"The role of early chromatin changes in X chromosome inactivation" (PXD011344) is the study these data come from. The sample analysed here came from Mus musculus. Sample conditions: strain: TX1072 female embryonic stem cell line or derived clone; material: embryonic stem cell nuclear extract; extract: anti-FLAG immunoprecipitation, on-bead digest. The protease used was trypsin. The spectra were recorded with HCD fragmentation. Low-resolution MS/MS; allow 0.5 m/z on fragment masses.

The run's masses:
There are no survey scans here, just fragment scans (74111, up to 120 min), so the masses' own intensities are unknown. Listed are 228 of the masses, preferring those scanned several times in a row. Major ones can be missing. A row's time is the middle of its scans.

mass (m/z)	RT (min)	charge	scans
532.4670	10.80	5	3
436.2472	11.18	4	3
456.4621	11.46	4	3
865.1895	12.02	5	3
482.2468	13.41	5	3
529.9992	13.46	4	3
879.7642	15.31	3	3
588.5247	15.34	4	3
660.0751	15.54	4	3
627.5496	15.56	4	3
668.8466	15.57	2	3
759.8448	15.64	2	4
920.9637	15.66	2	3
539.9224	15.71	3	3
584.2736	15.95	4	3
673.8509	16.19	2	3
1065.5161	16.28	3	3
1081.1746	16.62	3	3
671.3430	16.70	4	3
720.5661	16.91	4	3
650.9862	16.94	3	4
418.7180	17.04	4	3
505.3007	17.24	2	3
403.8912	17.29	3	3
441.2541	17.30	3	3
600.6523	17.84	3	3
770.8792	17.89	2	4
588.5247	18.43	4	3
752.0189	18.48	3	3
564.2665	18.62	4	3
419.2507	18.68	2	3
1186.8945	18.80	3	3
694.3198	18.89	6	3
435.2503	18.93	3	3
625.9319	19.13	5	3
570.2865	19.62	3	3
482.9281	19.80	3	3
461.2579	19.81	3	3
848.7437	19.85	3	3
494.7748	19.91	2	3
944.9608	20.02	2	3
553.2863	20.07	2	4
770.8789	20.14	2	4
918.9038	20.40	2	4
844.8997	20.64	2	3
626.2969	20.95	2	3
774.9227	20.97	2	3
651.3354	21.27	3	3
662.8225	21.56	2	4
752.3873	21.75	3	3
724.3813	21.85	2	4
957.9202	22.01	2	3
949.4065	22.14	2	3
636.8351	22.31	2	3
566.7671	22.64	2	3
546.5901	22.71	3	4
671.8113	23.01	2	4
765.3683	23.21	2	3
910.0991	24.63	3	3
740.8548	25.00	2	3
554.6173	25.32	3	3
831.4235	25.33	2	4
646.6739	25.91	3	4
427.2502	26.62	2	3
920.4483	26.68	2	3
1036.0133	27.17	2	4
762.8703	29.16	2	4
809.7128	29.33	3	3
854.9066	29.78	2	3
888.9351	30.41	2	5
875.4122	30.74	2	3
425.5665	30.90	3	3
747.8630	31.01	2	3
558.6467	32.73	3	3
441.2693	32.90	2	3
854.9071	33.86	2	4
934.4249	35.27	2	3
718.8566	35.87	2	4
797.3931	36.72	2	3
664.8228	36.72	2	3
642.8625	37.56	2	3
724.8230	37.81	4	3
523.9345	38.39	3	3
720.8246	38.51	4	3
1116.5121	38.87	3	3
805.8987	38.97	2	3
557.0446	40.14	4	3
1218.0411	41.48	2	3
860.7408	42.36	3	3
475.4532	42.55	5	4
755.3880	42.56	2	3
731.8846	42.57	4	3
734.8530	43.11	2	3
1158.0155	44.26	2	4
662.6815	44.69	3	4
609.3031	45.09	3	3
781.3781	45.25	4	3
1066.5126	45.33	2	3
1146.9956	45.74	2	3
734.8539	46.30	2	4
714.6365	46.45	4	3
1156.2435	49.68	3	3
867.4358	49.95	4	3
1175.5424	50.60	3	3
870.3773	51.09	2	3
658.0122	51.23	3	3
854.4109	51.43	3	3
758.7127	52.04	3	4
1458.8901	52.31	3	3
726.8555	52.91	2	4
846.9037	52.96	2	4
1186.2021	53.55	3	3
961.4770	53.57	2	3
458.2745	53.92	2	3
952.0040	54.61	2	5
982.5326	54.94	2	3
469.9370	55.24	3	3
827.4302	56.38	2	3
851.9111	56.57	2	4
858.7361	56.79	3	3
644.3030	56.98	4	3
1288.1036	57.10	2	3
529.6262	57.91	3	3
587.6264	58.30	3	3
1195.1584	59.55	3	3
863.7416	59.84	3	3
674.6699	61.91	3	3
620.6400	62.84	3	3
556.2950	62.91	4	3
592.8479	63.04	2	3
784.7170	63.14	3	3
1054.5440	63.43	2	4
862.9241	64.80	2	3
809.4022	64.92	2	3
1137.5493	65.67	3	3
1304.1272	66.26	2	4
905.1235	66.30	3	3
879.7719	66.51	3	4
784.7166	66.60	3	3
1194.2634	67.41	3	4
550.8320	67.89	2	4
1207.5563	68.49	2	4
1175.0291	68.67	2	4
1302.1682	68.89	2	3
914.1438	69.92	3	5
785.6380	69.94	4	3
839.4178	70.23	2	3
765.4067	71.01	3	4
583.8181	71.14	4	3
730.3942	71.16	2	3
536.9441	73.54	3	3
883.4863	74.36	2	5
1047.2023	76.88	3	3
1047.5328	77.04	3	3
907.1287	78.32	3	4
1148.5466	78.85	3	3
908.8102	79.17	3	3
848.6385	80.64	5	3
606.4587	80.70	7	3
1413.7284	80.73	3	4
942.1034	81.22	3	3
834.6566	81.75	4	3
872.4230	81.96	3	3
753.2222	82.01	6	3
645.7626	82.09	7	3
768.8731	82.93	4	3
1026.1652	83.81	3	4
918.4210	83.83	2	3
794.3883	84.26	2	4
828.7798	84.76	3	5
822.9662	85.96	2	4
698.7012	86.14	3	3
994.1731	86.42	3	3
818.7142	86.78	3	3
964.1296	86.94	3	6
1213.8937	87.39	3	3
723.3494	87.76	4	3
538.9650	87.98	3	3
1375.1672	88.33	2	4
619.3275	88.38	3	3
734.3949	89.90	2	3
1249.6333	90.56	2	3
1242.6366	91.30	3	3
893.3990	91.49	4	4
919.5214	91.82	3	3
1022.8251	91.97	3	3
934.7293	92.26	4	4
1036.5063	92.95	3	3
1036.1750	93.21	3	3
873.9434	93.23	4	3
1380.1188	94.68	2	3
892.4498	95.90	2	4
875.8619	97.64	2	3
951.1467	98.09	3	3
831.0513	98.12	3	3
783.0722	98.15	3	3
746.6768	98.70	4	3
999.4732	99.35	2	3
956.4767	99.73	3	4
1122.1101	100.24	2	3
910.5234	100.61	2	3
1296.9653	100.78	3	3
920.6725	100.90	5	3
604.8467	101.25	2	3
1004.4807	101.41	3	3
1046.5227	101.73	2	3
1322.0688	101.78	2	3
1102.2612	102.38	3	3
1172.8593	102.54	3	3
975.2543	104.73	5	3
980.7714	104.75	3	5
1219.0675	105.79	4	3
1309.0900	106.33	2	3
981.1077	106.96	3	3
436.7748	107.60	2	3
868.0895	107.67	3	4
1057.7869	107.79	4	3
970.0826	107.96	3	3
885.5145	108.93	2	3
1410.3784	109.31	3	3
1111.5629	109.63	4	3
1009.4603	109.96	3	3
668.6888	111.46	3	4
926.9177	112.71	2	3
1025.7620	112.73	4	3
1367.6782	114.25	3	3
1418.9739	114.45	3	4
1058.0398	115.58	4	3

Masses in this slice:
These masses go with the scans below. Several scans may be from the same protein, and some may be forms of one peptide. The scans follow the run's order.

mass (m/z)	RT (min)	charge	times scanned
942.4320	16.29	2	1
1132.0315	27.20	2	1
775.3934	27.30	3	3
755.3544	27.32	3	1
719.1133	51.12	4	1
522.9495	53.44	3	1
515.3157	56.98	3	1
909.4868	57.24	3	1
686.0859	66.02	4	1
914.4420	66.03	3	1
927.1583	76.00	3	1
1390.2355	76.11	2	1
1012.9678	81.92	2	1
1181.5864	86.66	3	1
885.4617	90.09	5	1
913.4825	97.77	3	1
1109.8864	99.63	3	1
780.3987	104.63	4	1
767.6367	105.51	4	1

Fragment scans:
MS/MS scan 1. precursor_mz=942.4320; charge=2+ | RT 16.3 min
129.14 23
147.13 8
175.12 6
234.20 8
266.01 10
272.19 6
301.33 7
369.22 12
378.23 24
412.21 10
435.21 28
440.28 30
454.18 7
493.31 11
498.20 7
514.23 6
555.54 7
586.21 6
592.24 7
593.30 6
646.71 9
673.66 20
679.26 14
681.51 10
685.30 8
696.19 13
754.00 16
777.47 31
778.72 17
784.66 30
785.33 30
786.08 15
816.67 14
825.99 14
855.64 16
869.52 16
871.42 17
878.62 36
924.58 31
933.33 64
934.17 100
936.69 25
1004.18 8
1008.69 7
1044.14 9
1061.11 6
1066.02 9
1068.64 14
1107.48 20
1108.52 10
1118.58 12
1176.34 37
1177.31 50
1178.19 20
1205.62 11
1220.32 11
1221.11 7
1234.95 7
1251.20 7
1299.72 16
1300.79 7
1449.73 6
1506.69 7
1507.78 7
Candidate sequences:
* RYDGGLDSGFHSVDSGSK: 0.99
Source protein: Leucine-rich repeat and calponin homology domain-containing protein 4 (Lrch4, Q921G6)
Labelled peaks: a1 or y1-H2O (129.14), y1 (147.13), y2 (234.20), y4 (378.23), b3 (435.21), y5 (493.31), y6 (592.24), y7 (679.26), b14 2+ (754.00), b7 (777.47), b16 2+ (825.99), b17 2+ (869.52), prec-H2O 2+ (933.33), y11 (1107.48), y11 isotope (1108.52), b11 (1205.62), y15 (1449.73), b14 (1506.69), b14 isotope (1507.78)

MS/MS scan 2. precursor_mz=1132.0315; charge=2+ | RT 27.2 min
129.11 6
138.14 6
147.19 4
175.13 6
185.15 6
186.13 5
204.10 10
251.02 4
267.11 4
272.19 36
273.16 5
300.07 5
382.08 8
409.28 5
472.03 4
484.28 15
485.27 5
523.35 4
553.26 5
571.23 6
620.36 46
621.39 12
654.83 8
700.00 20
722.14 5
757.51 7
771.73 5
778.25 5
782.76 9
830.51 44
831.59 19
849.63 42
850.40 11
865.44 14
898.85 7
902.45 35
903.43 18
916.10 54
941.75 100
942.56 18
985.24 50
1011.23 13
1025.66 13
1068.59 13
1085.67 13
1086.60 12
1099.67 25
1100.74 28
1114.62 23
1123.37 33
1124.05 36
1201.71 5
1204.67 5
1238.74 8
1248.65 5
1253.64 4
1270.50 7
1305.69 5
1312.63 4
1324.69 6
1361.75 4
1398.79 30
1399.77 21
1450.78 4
Candidate sequences:
* MYSPSPSDGPASQQPLPNHPR: 0.99
Source protein: Protein transport protein Sec16A (Sec16a, E9QAT4)
Labelled peaks: y1 (175.13), a2 (267.11), y2 (272.19), b3 (382.08), y3 (409.28), y4 (523.35), y5 (620.36), y5 isotope (621.39), y13 2+ (700.00), y14 2+ (757.51), y7 (830.51), y7 isotope (831.59), y16 2+ (849.63), b8 (865.44), y18 2+ (941.75), y19 2+ (985.24), y9-H2O (1068.59), y9 (1086.60), prec-H2O 2+ (1123.37), b13 (1305.69), y12-NH3 (1324.69), y13 (1398.79), y13 isotope (1399.77)

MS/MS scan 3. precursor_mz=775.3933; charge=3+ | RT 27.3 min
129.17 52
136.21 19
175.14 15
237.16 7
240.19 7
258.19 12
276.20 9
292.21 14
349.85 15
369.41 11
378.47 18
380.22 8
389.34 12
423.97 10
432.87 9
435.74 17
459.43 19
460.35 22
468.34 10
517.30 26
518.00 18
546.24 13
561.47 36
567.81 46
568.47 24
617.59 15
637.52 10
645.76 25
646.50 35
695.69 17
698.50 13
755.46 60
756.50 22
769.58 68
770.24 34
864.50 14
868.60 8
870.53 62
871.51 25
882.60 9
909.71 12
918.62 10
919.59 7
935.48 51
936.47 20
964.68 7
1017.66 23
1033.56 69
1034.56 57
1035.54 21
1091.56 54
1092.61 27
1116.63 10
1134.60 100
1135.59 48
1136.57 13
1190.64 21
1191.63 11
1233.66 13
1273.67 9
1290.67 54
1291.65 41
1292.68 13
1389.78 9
Candidate sequences:
* SRTESITATSPASMVGGKPGSFR: 0.25
Source protein: Insulin receptor substrate 1 (Irs1, P35569), if the peptide is right
Labelled peaks: y1 (175.14), b8 2+ (423.97), b10 2+ (518.00), y5-NH3 (546.24), b5 (561.47), y13 2+ or b13 2+ (645.76), prec-H2O 3+ (769.58), y18 2+ (882.60), y10-H2O or b10-NH3 (1017.66), y13-NH3 (1273.67), y13 (1290.67), y13 isotope (1291.65)

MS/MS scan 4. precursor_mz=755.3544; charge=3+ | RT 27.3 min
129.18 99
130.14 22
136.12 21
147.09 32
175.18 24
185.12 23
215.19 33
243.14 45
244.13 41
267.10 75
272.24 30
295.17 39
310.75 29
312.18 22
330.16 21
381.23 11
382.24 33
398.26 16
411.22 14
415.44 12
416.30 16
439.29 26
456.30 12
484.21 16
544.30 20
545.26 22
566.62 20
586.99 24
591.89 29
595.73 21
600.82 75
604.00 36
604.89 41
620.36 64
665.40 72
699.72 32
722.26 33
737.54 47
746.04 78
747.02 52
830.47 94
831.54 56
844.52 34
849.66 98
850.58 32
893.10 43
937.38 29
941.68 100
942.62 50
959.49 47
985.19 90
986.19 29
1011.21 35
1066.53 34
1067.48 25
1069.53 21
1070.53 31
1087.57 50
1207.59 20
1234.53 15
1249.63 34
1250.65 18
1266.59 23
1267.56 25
Relative to scan 2, this peptide measures about 0.99 Da heavier. Recurring here: scan 2's b3, y1, y2, y5 and y7.
Candidate sequences:
* MYSPSPSDGPASQQ[Deamidated]PLPNHPR: 0.65
* MYSPSPSDGPASQQPLPNHPR as its M+1 isotope: 0.15
* MYSPSPSDGPASQ[Deamidated]QPLPNHPR: 0.05
Source protein: Protein transport protein Sec16A (Sec16a, E9QAT4)
Labelled peaks for the first candidate: imm Y (136.12), y1 (175.18), a2 (267.10), y2 (272.24), b2 (295.17), y5 2+ (310.75), b3 (382.24), y9 2+ (544.30), y5 (620.36), y7 (830.47), y7 isotope (831.54), y8 (959.49), y9-H2O (1069.53), y9 (1087.57)

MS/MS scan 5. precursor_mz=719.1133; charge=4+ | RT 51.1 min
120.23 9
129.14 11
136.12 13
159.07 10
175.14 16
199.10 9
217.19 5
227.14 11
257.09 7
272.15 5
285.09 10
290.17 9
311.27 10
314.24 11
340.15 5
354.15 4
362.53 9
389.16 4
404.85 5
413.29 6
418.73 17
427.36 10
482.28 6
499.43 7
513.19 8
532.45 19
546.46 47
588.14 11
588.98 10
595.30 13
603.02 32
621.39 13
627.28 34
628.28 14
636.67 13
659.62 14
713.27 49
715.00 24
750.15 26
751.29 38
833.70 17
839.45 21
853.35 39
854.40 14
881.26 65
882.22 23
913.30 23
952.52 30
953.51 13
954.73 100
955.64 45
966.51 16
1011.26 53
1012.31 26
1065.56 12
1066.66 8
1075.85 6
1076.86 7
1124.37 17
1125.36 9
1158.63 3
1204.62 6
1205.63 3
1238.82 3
Candidate sequences:
* HFNNNPEIFGSQKRPIVEFSLEDR: 0.99
Source protein: RNA-binding protein 28 (Rbm28, Q8CGC6)
Labelled peaks: imm F (120.23), y1 (175.14), y2-H2O (272.15), b2 (285.09), y2 (290.17), b5 2+ (314.24), b7 2+ (427.36), b4 (513.19), y10 2+ (603.02), b5 (627.28), b5 isotope (628.28), y16 3+ (636.67), prec-H2O 4+ (715.00), b7 (853.35), b7 isotope (854.40), y15 2+ (881.26), y16 2+ (954.73), b8 (966.51), y17 2+ (1011.26), y18 2+ (1075.85), y19 2+ (1124.37), y10 (1204.62), y10 isotope (1205.63)

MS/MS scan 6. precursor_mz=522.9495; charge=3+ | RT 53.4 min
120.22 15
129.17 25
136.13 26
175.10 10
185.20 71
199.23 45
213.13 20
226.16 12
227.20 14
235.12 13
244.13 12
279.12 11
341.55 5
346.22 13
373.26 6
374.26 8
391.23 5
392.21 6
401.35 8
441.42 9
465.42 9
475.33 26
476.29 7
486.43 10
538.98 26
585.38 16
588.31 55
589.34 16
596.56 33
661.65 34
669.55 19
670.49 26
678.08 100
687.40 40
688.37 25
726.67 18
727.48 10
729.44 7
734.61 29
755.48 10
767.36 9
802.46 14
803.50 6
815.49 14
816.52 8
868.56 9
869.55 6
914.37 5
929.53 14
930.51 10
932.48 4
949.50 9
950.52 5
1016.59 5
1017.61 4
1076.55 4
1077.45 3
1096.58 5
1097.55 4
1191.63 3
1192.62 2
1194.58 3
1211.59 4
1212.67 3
Candidate sequences:
* VLYDFNKVLENGR: 0.99
Source protein: U3 small nucleolar ribonucleoprotein protein MPP10 (Mphosph10, Q810V0)
Labelled peaks: imm F (120.22), imm Y (136.13), y1 (175.10), a2 (185.20), b2 (213.13), y3 (346.22), y8 2+ (465.42), y4 (475.33), y4 isotope (476.29), y9 2+ (538.98), y5 (588.31), y5 isotope (589.34), y10 2+ (596.56), y11 2+ (678.08), y6 (687.40), y12 2+ (734.61), y7 (815.49), y7 isotope (816.52), y8 (929.53), y8 isotope (930.51), y9 (1076.55), y9 isotope (1077.45), y10 (1191.63), y10 isotope (1192.62)

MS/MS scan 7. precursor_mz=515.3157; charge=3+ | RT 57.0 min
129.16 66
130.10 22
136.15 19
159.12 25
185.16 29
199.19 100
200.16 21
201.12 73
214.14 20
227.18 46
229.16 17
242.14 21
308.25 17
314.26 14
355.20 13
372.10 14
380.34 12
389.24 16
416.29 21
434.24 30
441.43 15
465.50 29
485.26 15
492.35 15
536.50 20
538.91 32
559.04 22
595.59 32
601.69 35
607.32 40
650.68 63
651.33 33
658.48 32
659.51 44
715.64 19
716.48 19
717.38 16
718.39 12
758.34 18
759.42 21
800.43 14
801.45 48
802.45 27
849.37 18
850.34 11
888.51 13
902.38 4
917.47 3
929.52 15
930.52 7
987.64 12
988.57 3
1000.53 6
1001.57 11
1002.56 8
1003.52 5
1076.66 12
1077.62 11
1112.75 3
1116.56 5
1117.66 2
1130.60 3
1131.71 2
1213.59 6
Candidate sequences:
* LLQIFKGQSLLQR: 0.99
Source protein: Flap endonuclease GEN homolog 1 (Gen1, Q8BMI4)
Labelled peaks: a2 (199.19), b2 (227.18), b3 (355.20), y3 (416.29), y8 2+ (465.50), y9 2+ (538.91), y10 2+ (595.59), y11 2+ (659.51), b7 (800.43), y7 (801.45), y7 isotope (802.45), y8 (929.52), y8 isotope (930.52), y9 (1076.66)

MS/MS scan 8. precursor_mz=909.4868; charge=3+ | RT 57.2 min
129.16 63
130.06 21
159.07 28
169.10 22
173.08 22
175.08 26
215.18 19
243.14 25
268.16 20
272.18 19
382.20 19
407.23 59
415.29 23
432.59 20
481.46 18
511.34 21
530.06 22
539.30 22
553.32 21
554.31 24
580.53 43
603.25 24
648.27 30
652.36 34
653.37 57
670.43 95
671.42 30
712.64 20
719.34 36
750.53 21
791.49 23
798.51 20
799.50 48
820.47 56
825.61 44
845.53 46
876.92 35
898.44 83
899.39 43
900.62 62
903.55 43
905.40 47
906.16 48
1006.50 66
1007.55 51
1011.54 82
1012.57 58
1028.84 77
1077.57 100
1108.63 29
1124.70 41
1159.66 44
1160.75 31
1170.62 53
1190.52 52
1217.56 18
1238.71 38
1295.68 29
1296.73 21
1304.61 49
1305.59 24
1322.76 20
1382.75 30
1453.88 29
Candidate sequences:
* QSQKVVPPPDPVASGNIIVTETSYAK as its M+1 isotope: 0.90
Source protein: Desmoglein-2 (Dsg2, O55111)
Labelled peaks: y1-H2O (129.16), b9 2+ (481.46), b5-H2O (553.32), b5-NH3 (554.31), y12 2+ (648.27), b6-H2O (652.36), b6 (670.43), b6 isotope (671.42), b7-NH3 (750.53), y7 (799.50), y16 2+ (825.61), y8 (898.44), y8 isotope (899.39), prec-H2O 3+ (903.55), y9 (1011.54), y9 isotope (1012.57), y20 2+ (1028.84), y10 (1124.70), y11 (1238.71), y12 (1295.68), y12 isotope (1296.73), y13 (1382.75), y14 (1453.88)

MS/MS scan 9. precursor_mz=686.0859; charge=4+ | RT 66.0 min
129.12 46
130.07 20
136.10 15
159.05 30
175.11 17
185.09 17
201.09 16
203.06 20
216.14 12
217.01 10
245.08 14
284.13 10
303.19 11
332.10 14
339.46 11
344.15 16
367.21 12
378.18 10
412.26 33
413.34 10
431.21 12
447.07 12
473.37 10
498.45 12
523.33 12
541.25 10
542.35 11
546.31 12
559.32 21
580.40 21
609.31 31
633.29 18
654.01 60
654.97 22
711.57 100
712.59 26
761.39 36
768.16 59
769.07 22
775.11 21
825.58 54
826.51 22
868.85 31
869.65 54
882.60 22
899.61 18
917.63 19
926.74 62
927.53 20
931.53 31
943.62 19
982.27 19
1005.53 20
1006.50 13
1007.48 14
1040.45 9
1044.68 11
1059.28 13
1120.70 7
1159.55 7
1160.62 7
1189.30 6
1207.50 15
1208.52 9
Candidate sequences:
* KSPVFSDEDSDLDFDIGKLEQQTK: 0.99
Source protein: U3 small nucleolar ribonucleoprotein protein MPP10 (Mphosph10, Q810V0)
Labelled peaks: y1-H2O (129.12), b2 (216.14), b4 (412.26), b4 isotope (413.34), b5-H2O (541.25), b5-NH3 (542.35), b5 (559.32), y10 2+ (580.40), y5 (633.29), y11 2+ (654.01), y12 2+ (711.57), b7 (761.39), y13 2+ (768.16), y14 2+ (825.58), y15 2+ (868.85), y16-H2O 2+ (917.63), y16 2+ (926.74), y8 (931.53), b9 (1005.53), b9 isotope (1006.50), y9 (1044.68), y10 (1159.55), b11 (1207.50), b11 isotope (1208.52)

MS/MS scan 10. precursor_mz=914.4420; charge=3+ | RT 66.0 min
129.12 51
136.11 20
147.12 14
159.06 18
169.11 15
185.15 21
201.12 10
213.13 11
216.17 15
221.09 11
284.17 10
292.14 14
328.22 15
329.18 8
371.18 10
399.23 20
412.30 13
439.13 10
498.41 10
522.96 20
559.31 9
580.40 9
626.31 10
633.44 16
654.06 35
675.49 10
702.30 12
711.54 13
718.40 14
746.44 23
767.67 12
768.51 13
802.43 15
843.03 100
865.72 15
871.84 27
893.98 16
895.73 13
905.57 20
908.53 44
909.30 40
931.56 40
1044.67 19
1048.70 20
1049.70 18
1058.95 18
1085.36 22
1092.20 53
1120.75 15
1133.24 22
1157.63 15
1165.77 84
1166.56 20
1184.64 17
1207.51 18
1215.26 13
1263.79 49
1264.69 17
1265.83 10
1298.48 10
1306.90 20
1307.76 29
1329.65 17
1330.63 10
The same neutral mass as scan 9, in a different charge state and at about the same time. The peaks in common include scan 9's b4, b5, b11, y5, y8, y9, y11 2+ and y12 2+.
Candidate sequences:
* KSPVFSDEDSDLDFDIGKLEQQTK: 0.99
Source protein: U3 small nucleolar ribonucleoprotein protein MPP10 (Mphosph10, Q810V0)
Labelled peaks: y1-H2O (129.12), y1 (147.12), b2 (216.17), b4 (412.30), y9 2+ (522.96), b5 (559.31), y5 (633.44), y11 2+ (654.06), y12 2+ (711.54), b13 2+ (718.40), y6 (746.44), y22 3+ (843.03), prec-H2O 3+ (908.53), y8 (931.56), y9 (1044.67), y18 2+ (1048.70), y19 2+ (1092.20), y20 2+ (1165.77), b11 (1207.51), y21 2+ (1215.26), y22 2+ (1263.79)

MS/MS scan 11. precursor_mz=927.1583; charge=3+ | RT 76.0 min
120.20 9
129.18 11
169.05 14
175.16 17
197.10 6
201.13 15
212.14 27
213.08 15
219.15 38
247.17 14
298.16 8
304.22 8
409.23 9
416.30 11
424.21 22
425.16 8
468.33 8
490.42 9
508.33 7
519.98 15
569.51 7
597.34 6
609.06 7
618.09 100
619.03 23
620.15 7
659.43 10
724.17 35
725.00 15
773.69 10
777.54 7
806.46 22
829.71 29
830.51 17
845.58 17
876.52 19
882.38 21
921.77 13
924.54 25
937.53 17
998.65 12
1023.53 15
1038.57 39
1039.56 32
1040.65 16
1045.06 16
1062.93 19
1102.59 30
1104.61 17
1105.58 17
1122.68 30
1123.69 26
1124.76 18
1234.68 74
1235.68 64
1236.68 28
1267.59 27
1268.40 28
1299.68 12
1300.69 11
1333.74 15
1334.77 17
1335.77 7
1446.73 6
Candidate sequences:
* VFGPTIVAHTVPNPDPVTMFQDIKR: 0.99
Source protein: Rac GTPase-activating protein 1 (Racgap1, Q9WVM1)
Labelled peaks: imm F (120.20), y1 (175.16), a2 (219.15), b2 (247.17), b3 (304.22), y3 (416.30), y8 2+ (519.98), y9 2+ (569.51), b6-H2O (597.34), y10 2+ (618.09), y5 (659.43), y12 2+ (724.17), b15 2+ (773.69), y6 (806.46), y14 2+ (829.71), y7 (937.53), b10 (1023.53), y8 (1038.57), y8 isotope (1039.56), b11-H2O (1104.61), b11 (1122.68), b11 isotope (1123.69), y10 (1234.68), y10 isotope (1235.68), y23 2+ (1267.59), b13 (1333.74), y12 (1446.73)

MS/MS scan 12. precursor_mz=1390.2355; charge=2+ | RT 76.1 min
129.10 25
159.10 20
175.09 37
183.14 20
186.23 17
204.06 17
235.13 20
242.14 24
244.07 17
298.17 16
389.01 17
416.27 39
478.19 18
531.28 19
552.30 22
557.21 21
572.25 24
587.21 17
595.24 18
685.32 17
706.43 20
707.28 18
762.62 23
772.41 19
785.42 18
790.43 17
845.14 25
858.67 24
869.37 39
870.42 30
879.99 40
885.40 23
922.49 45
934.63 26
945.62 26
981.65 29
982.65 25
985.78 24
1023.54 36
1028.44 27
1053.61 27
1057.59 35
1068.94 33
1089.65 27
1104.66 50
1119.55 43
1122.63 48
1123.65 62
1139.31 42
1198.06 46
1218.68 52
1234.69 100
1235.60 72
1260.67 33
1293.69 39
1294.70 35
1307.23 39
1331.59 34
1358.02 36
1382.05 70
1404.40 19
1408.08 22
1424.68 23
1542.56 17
Same neutral mass as scan 11, in a different charge state and at about the same time. Recurring here: that scan's b10, b11, y1, y3 and y10.
Candidate sequences:
* VFGPTIVAHTVPNPDPVTMFQDIKR: 0.90
Source protein: Rac GTPase-activating protein 1 (Racgap1, Q9WVM1)
Labelled peaks: y1 (175.09), y3 (416.27), y4 (531.28), b8 (785.42), b9 (922.49), b10 (1023.54), b11-H2O (1104.66), y9-H2O (1119.55), b11 (1122.63), y10 (1234.69), y10 isotope (1235.60), prec-NH3 2+ (1382.05)

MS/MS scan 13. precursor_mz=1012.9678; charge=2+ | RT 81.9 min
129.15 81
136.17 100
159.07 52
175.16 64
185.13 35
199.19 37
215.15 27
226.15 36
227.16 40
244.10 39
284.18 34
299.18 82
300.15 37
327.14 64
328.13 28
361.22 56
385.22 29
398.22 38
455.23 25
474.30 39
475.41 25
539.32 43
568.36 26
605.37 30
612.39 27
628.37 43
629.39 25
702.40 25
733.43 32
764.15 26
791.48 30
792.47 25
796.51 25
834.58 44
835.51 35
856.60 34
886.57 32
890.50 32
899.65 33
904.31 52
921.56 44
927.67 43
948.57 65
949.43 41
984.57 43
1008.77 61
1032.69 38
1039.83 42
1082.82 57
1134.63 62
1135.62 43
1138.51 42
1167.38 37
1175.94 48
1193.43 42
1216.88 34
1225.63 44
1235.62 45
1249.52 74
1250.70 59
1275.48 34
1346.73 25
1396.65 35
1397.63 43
Candidate sequences:
* YYATEFDWNTQMISVR as its M+1 isotope: 0.99
Source protein: Poly(A) RNA polymerase GLD2 (Tent2, Q91YI6)
Labelled peaks: imm W (159.07), y1 (175.16), a2 (299.18), b2 (327.14), y3 (361.22), b3 (398.22), y4 (474.30), y5 (605.37), b5 (628.37), y6 (733.43), y7 (834.58), b7 (890.50), y8 (948.57), y8 isotope (949.43), y9 (1134.63), y9 isotope (1135.62), y10 (1249.52), y10 isotope (1250.70), y11 (1396.65)

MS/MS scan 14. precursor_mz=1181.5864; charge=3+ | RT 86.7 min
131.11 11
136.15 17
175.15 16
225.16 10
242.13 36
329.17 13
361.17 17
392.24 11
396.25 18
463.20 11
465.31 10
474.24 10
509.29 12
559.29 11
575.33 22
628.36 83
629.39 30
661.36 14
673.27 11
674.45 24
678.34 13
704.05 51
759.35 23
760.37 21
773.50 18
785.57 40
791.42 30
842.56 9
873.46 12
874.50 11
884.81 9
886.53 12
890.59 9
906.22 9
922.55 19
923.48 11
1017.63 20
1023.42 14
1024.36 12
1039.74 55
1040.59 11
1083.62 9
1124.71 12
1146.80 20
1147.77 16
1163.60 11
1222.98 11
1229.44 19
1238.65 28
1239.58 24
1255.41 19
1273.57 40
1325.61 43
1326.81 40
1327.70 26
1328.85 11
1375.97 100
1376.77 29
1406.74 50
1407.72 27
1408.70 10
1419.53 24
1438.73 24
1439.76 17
Candidate sequences:
* LQSTEFSPSGSEAGSPGLQIYPYEMLVVTNKGR: 0.99
Source protein: Isoform 2 of Dematin (Dmtn, Q9WV69-2)
Labelled peaks: imm Y (136.15), y1 (175.15), b2-NH3 (225.16), b2 (242.13), b3 (329.17), y4 (474.24), y9 2+ (509.29), b5 (559.29), y5 (575.33), y17 3+ or b13 2+ (661.36), y6 (674.45), a6 (678.34), y12 2+ (704.05), y7 (773.50), y13 2+ (785.57), b8-NH3 (873.46), y8 (886.53), b8 (890.59), y15 2+ (906.22), y9 (1017.63), y18 2+ (1039.74), y10 (1146.80), y10 isotope (1147.77), y23 2+ (1255.41), y26 2+ (1375.97), y12 (1406.74), y12 isotope (1407.72), y27 2+ (1419.53)

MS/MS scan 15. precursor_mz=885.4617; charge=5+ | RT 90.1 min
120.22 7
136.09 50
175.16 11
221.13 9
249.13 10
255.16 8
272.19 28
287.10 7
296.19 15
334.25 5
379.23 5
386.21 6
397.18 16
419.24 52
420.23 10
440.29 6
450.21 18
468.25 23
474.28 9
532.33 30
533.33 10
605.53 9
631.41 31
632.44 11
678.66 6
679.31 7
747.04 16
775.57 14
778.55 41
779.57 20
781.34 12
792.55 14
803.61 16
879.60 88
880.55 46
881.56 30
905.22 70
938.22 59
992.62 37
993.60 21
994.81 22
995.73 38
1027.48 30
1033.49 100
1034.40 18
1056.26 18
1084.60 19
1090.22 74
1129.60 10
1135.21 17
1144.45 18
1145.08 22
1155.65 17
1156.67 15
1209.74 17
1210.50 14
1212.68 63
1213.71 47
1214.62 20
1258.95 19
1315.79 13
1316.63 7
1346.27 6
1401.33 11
Candidate sequences:
* ASHTAPQVLFSHREPPLELKDTDAAVGDN[Deamidated]IGYITFVLFPR: 0.40
* ASHTAPQVLFSHREPPLELKDTDAAVGDNIGYITFVLFPR as its M+1 isotope: 0.35
The extra dalton could be deamidation or an isotope peak.
Source protein: Actin-related protein 2/3 complex subunit 2 (Arpc2, Q9CVB6), if the peptide is right
Labelled peaks for the first candidate: imm F (120.22), imm Y (136.09), y1 (175.16), y2-NH3 (255.16), y2 (272.19), b3 (296.19), b4-H2O (379.23), b4 (397.18), y3 (419.24), y3 isotope (420.23), b5-H2O (450.21), b5 (468.25), y4 (532.33), y4 isotope (533.33), y5 (631.41), y5 isotope (632.44), y6 (778.55), y6 isotope (779.57), b14 2+ (781.34), b8 (792.55), y7 (879.60), y7 isotope (880.55), b25 3+ (905.22), b26 3+ (938.22), y8 (992.62), y8 isotope (993.60), b29 3+ (1033.49), b19 2+ (1056.26), b31 3+ (1090.22), y9 (1155.65), y9 isotope (1156.67), y10 (1212.68)

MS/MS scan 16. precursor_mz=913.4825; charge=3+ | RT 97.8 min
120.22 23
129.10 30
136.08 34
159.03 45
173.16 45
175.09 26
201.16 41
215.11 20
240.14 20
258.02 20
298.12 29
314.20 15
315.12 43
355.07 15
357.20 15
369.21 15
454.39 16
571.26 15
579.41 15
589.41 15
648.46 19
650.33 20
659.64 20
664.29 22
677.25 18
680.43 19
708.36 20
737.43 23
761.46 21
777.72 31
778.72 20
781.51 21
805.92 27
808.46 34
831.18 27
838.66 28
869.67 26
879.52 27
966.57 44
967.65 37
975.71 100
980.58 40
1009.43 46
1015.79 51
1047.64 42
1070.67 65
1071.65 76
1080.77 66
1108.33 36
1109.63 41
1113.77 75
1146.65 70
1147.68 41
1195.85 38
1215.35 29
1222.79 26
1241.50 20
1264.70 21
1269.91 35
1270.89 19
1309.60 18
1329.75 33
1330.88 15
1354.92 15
Candidate sequences:
* TVFSSWVQQSATTMLPLVISKEER as its M+1 isotope: 0.90
Source protein: Peroxisomal ATPase PEX1 (Pex1, Q5BL07)
Labelled peaks: imm F (120.22), imm W (159.03), a2 (173.16), y1 (175.09), b2 (201.16), y5 (648.46), a6 (680.43), b6 or y12 2+ (708.36), y6 (761.46), b14 2+ (777.72), y23 3+ (879.52), y18 2+ (1015.79), y9 (1070.67), y21 2+ (1195.85)

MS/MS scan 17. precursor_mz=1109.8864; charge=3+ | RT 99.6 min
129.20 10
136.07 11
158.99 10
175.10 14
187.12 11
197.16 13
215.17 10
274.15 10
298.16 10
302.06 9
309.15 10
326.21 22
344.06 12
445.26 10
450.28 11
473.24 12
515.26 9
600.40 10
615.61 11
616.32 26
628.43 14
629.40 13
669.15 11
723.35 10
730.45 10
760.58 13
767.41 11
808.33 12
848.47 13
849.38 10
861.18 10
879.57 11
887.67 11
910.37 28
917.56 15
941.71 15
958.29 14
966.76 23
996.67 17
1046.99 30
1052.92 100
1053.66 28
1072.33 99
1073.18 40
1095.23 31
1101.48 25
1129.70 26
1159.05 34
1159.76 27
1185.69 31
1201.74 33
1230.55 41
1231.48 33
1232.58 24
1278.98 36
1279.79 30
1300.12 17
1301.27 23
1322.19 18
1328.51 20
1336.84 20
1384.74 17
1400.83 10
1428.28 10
Candidate sequences:
* GNPGFSGLNLNIPILSSLGSSAPSEGHASDFQR as its M+1 isotope: 0.75
* GNPGFSGLN[Deamidated]LNIPILSSLGSSAPSEGHASDFQR: 0.05
* GNPGFSGLNLN[Deamidated]IPILSSLGSSAPSEGHASDFQR: 0.05
Source protein: Regulation of nuclear pre-mRNA domain-containing protein 2 (Rprd2, Q6NXI6)
Labelled peaks for the first candidate: y1 (175.10), a4 (298.16), b4-NH3 or b7 2+ (309.15), b4 (326.21), a5 (445.26), y3 (450.28), b5 (473.24), y6 (723.35), b8 (730.45), y18 2+ (910.37), y8 or b19-H2O 2+ (917.56), y31 3+ (1052.92), y21 2+ (1072.33), y23 2+ (1185.69), y11 (1230.55), y11 isotope (1231.48)

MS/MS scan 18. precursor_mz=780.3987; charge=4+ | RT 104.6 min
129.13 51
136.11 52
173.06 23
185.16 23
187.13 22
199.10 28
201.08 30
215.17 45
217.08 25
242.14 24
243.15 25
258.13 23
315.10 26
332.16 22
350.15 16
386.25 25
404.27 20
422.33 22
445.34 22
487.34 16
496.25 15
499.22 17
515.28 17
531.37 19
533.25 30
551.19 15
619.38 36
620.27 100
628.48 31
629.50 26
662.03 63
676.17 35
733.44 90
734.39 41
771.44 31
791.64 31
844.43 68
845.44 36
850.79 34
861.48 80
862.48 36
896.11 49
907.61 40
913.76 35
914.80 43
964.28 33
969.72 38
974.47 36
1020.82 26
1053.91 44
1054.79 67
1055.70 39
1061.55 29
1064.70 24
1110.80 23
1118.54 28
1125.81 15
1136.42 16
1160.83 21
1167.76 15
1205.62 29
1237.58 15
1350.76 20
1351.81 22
Candidate sequences:
* LEQQIQLIRDILMCDTSGSIQLSEEQK: 0.99
Source protein: Rac GTPase-activating protein 1 (Racgap1, Q9WVM1)
Labelled peaks: y1-H2O (129.13), a2 (215.17), b2 (243.15), y2-NH3 (258.13), y3-H2O (386.25), y3 (404.27), b4 (499.22), y4-H2O (515.28), y9 2+ (531.37), y4 (533.25), b10 2+ (619.38), y5 (620.27), b11 2+ (676.17), y6 (733.44), y6 isotope (734.39), y7 (861.48), y7 isotope (862.48), y8 (974.47), y9 (1061.55), y10 (1118.54), y11 (1205.62), b10 (1237.58), b11 (1350.76)

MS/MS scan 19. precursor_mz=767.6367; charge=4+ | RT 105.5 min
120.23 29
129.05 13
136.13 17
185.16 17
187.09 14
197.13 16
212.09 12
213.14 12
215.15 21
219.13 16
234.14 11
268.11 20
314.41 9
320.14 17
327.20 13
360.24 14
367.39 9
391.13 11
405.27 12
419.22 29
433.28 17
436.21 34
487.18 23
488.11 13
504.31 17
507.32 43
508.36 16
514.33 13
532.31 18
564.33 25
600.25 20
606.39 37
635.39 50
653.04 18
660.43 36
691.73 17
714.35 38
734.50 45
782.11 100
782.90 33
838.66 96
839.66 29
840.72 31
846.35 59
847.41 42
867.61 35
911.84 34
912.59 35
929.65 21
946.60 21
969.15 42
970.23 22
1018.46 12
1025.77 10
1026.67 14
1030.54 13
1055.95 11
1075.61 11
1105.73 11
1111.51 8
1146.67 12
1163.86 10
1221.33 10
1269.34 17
Candidate sequences:
* ITAFVPNDGCLNFIEENDEVLVAGFGRK: 0.99
Source protein: Small ribosomal subunit protein uS12 (Rps23, P62267)
Labelled peaks: imm F (120.23), y1-H2O (129.05), a2 (187.09), b2-H2O (197.13), b2 (215.15), b3-H2O (268.11), y3 (360.24), a4 (405.27), b4 (433.28), a5 (504.31), y4 (507.32), y4 isotope (508.36), b5-H2O (514.33), b5 (532.31), y5 (564.33), y6 (635.39), y12 2+ (653.04), y7 (734.50), y14 2+ (782.11), y15 2+ (838.66), y23 3+ (846.35), y16 2+ (911.84), y9 (946.60), y17 2+ (969.15), b10 (1018.46), y18 2+ (1025.77), y10 (1075.61), y20 2+ (1105.73)

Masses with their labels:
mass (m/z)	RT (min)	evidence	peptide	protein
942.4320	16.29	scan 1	RYDGGLDSGFHSVDSGSK	Lrch4
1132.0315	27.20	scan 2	MYSPSPSDGPASQQPLPNHPR	Sec16a
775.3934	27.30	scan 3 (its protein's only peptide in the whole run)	SRTESITATSPASMVGGKPGSFR (only a guess)	Irs1, if the peptide is right (rests on one peptide)
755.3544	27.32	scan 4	MYSPSPSDGPASQQ[Deamidated]PLPNHPR (modification uncertain)	Sec16a
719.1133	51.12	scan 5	HFNNNPEIFGSQKRPIVEFSLEDR	Rbm28
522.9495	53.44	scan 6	VLYDFNKVLENGR	Mphosph10
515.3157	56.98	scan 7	LLQIFKGQSLLQR	Gen1
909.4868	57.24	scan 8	QSQKVVPPPDPVASGNIIVTETSYAK as its M+1 isotope	Dsg2
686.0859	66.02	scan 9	KSPVFSDEDSDLDFDIGKLEQQTK	Mphosph10
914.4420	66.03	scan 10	KSPVFSDEDSDLDFDIGKLEQQTK	Mphosph10
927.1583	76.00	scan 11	VFGPTIVAHTVPNPDPVTMFQDIKR	Racgap1
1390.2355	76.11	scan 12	VFGPTIVAHTVPNPDPVTMFQDIKR	Racgap1
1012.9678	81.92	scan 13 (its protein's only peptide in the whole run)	YYATEFDWNTQMISVR as its M+1 isotope	Tent2 (rests on one peptide)
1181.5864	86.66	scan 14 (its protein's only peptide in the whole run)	LQSTEFSPSGSEAGSPGLQIYPYEMLVVTNKGR	Dmtn (rests on one peptide)
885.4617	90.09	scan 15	ASHTAPQVLFSHREPPLELKDTDAAVGDN[Deamidated]IGYITFVLFPR (only a guess)	Arpc2, if the peptide is right
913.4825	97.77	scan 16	TVFSSWVQQSATTMLPLVISKEER as its M+1 isotope	Pex1
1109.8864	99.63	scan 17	GNPGFSGLNLNIPILSSLGSSAPSEGHASDFQR as its M+1 isotope (modification uncertain)	Rprd2
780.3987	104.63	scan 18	LEQQIQLIRDILMCDTSGSIQLSEEQK	Racgap1
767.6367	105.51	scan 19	ITAFVPNDGCLNFIEENDEVLVAGFGRK	Rps23

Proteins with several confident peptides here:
- Scans 6, 9 and 10: 2 peptides of U3 small nucleolar ribonucleoprotein protein MPP10 (Mphosph10, Q810V0). These scans cover residues 45-57 and 163-186 of its 681 residues.
- Scans 11, 12 and 18: 2 peptides of Rac GTPase-activating protein 1 (Racgap1, Q9WVM1). These scans cover residues 97-123 and 500-524 of its 628 residues.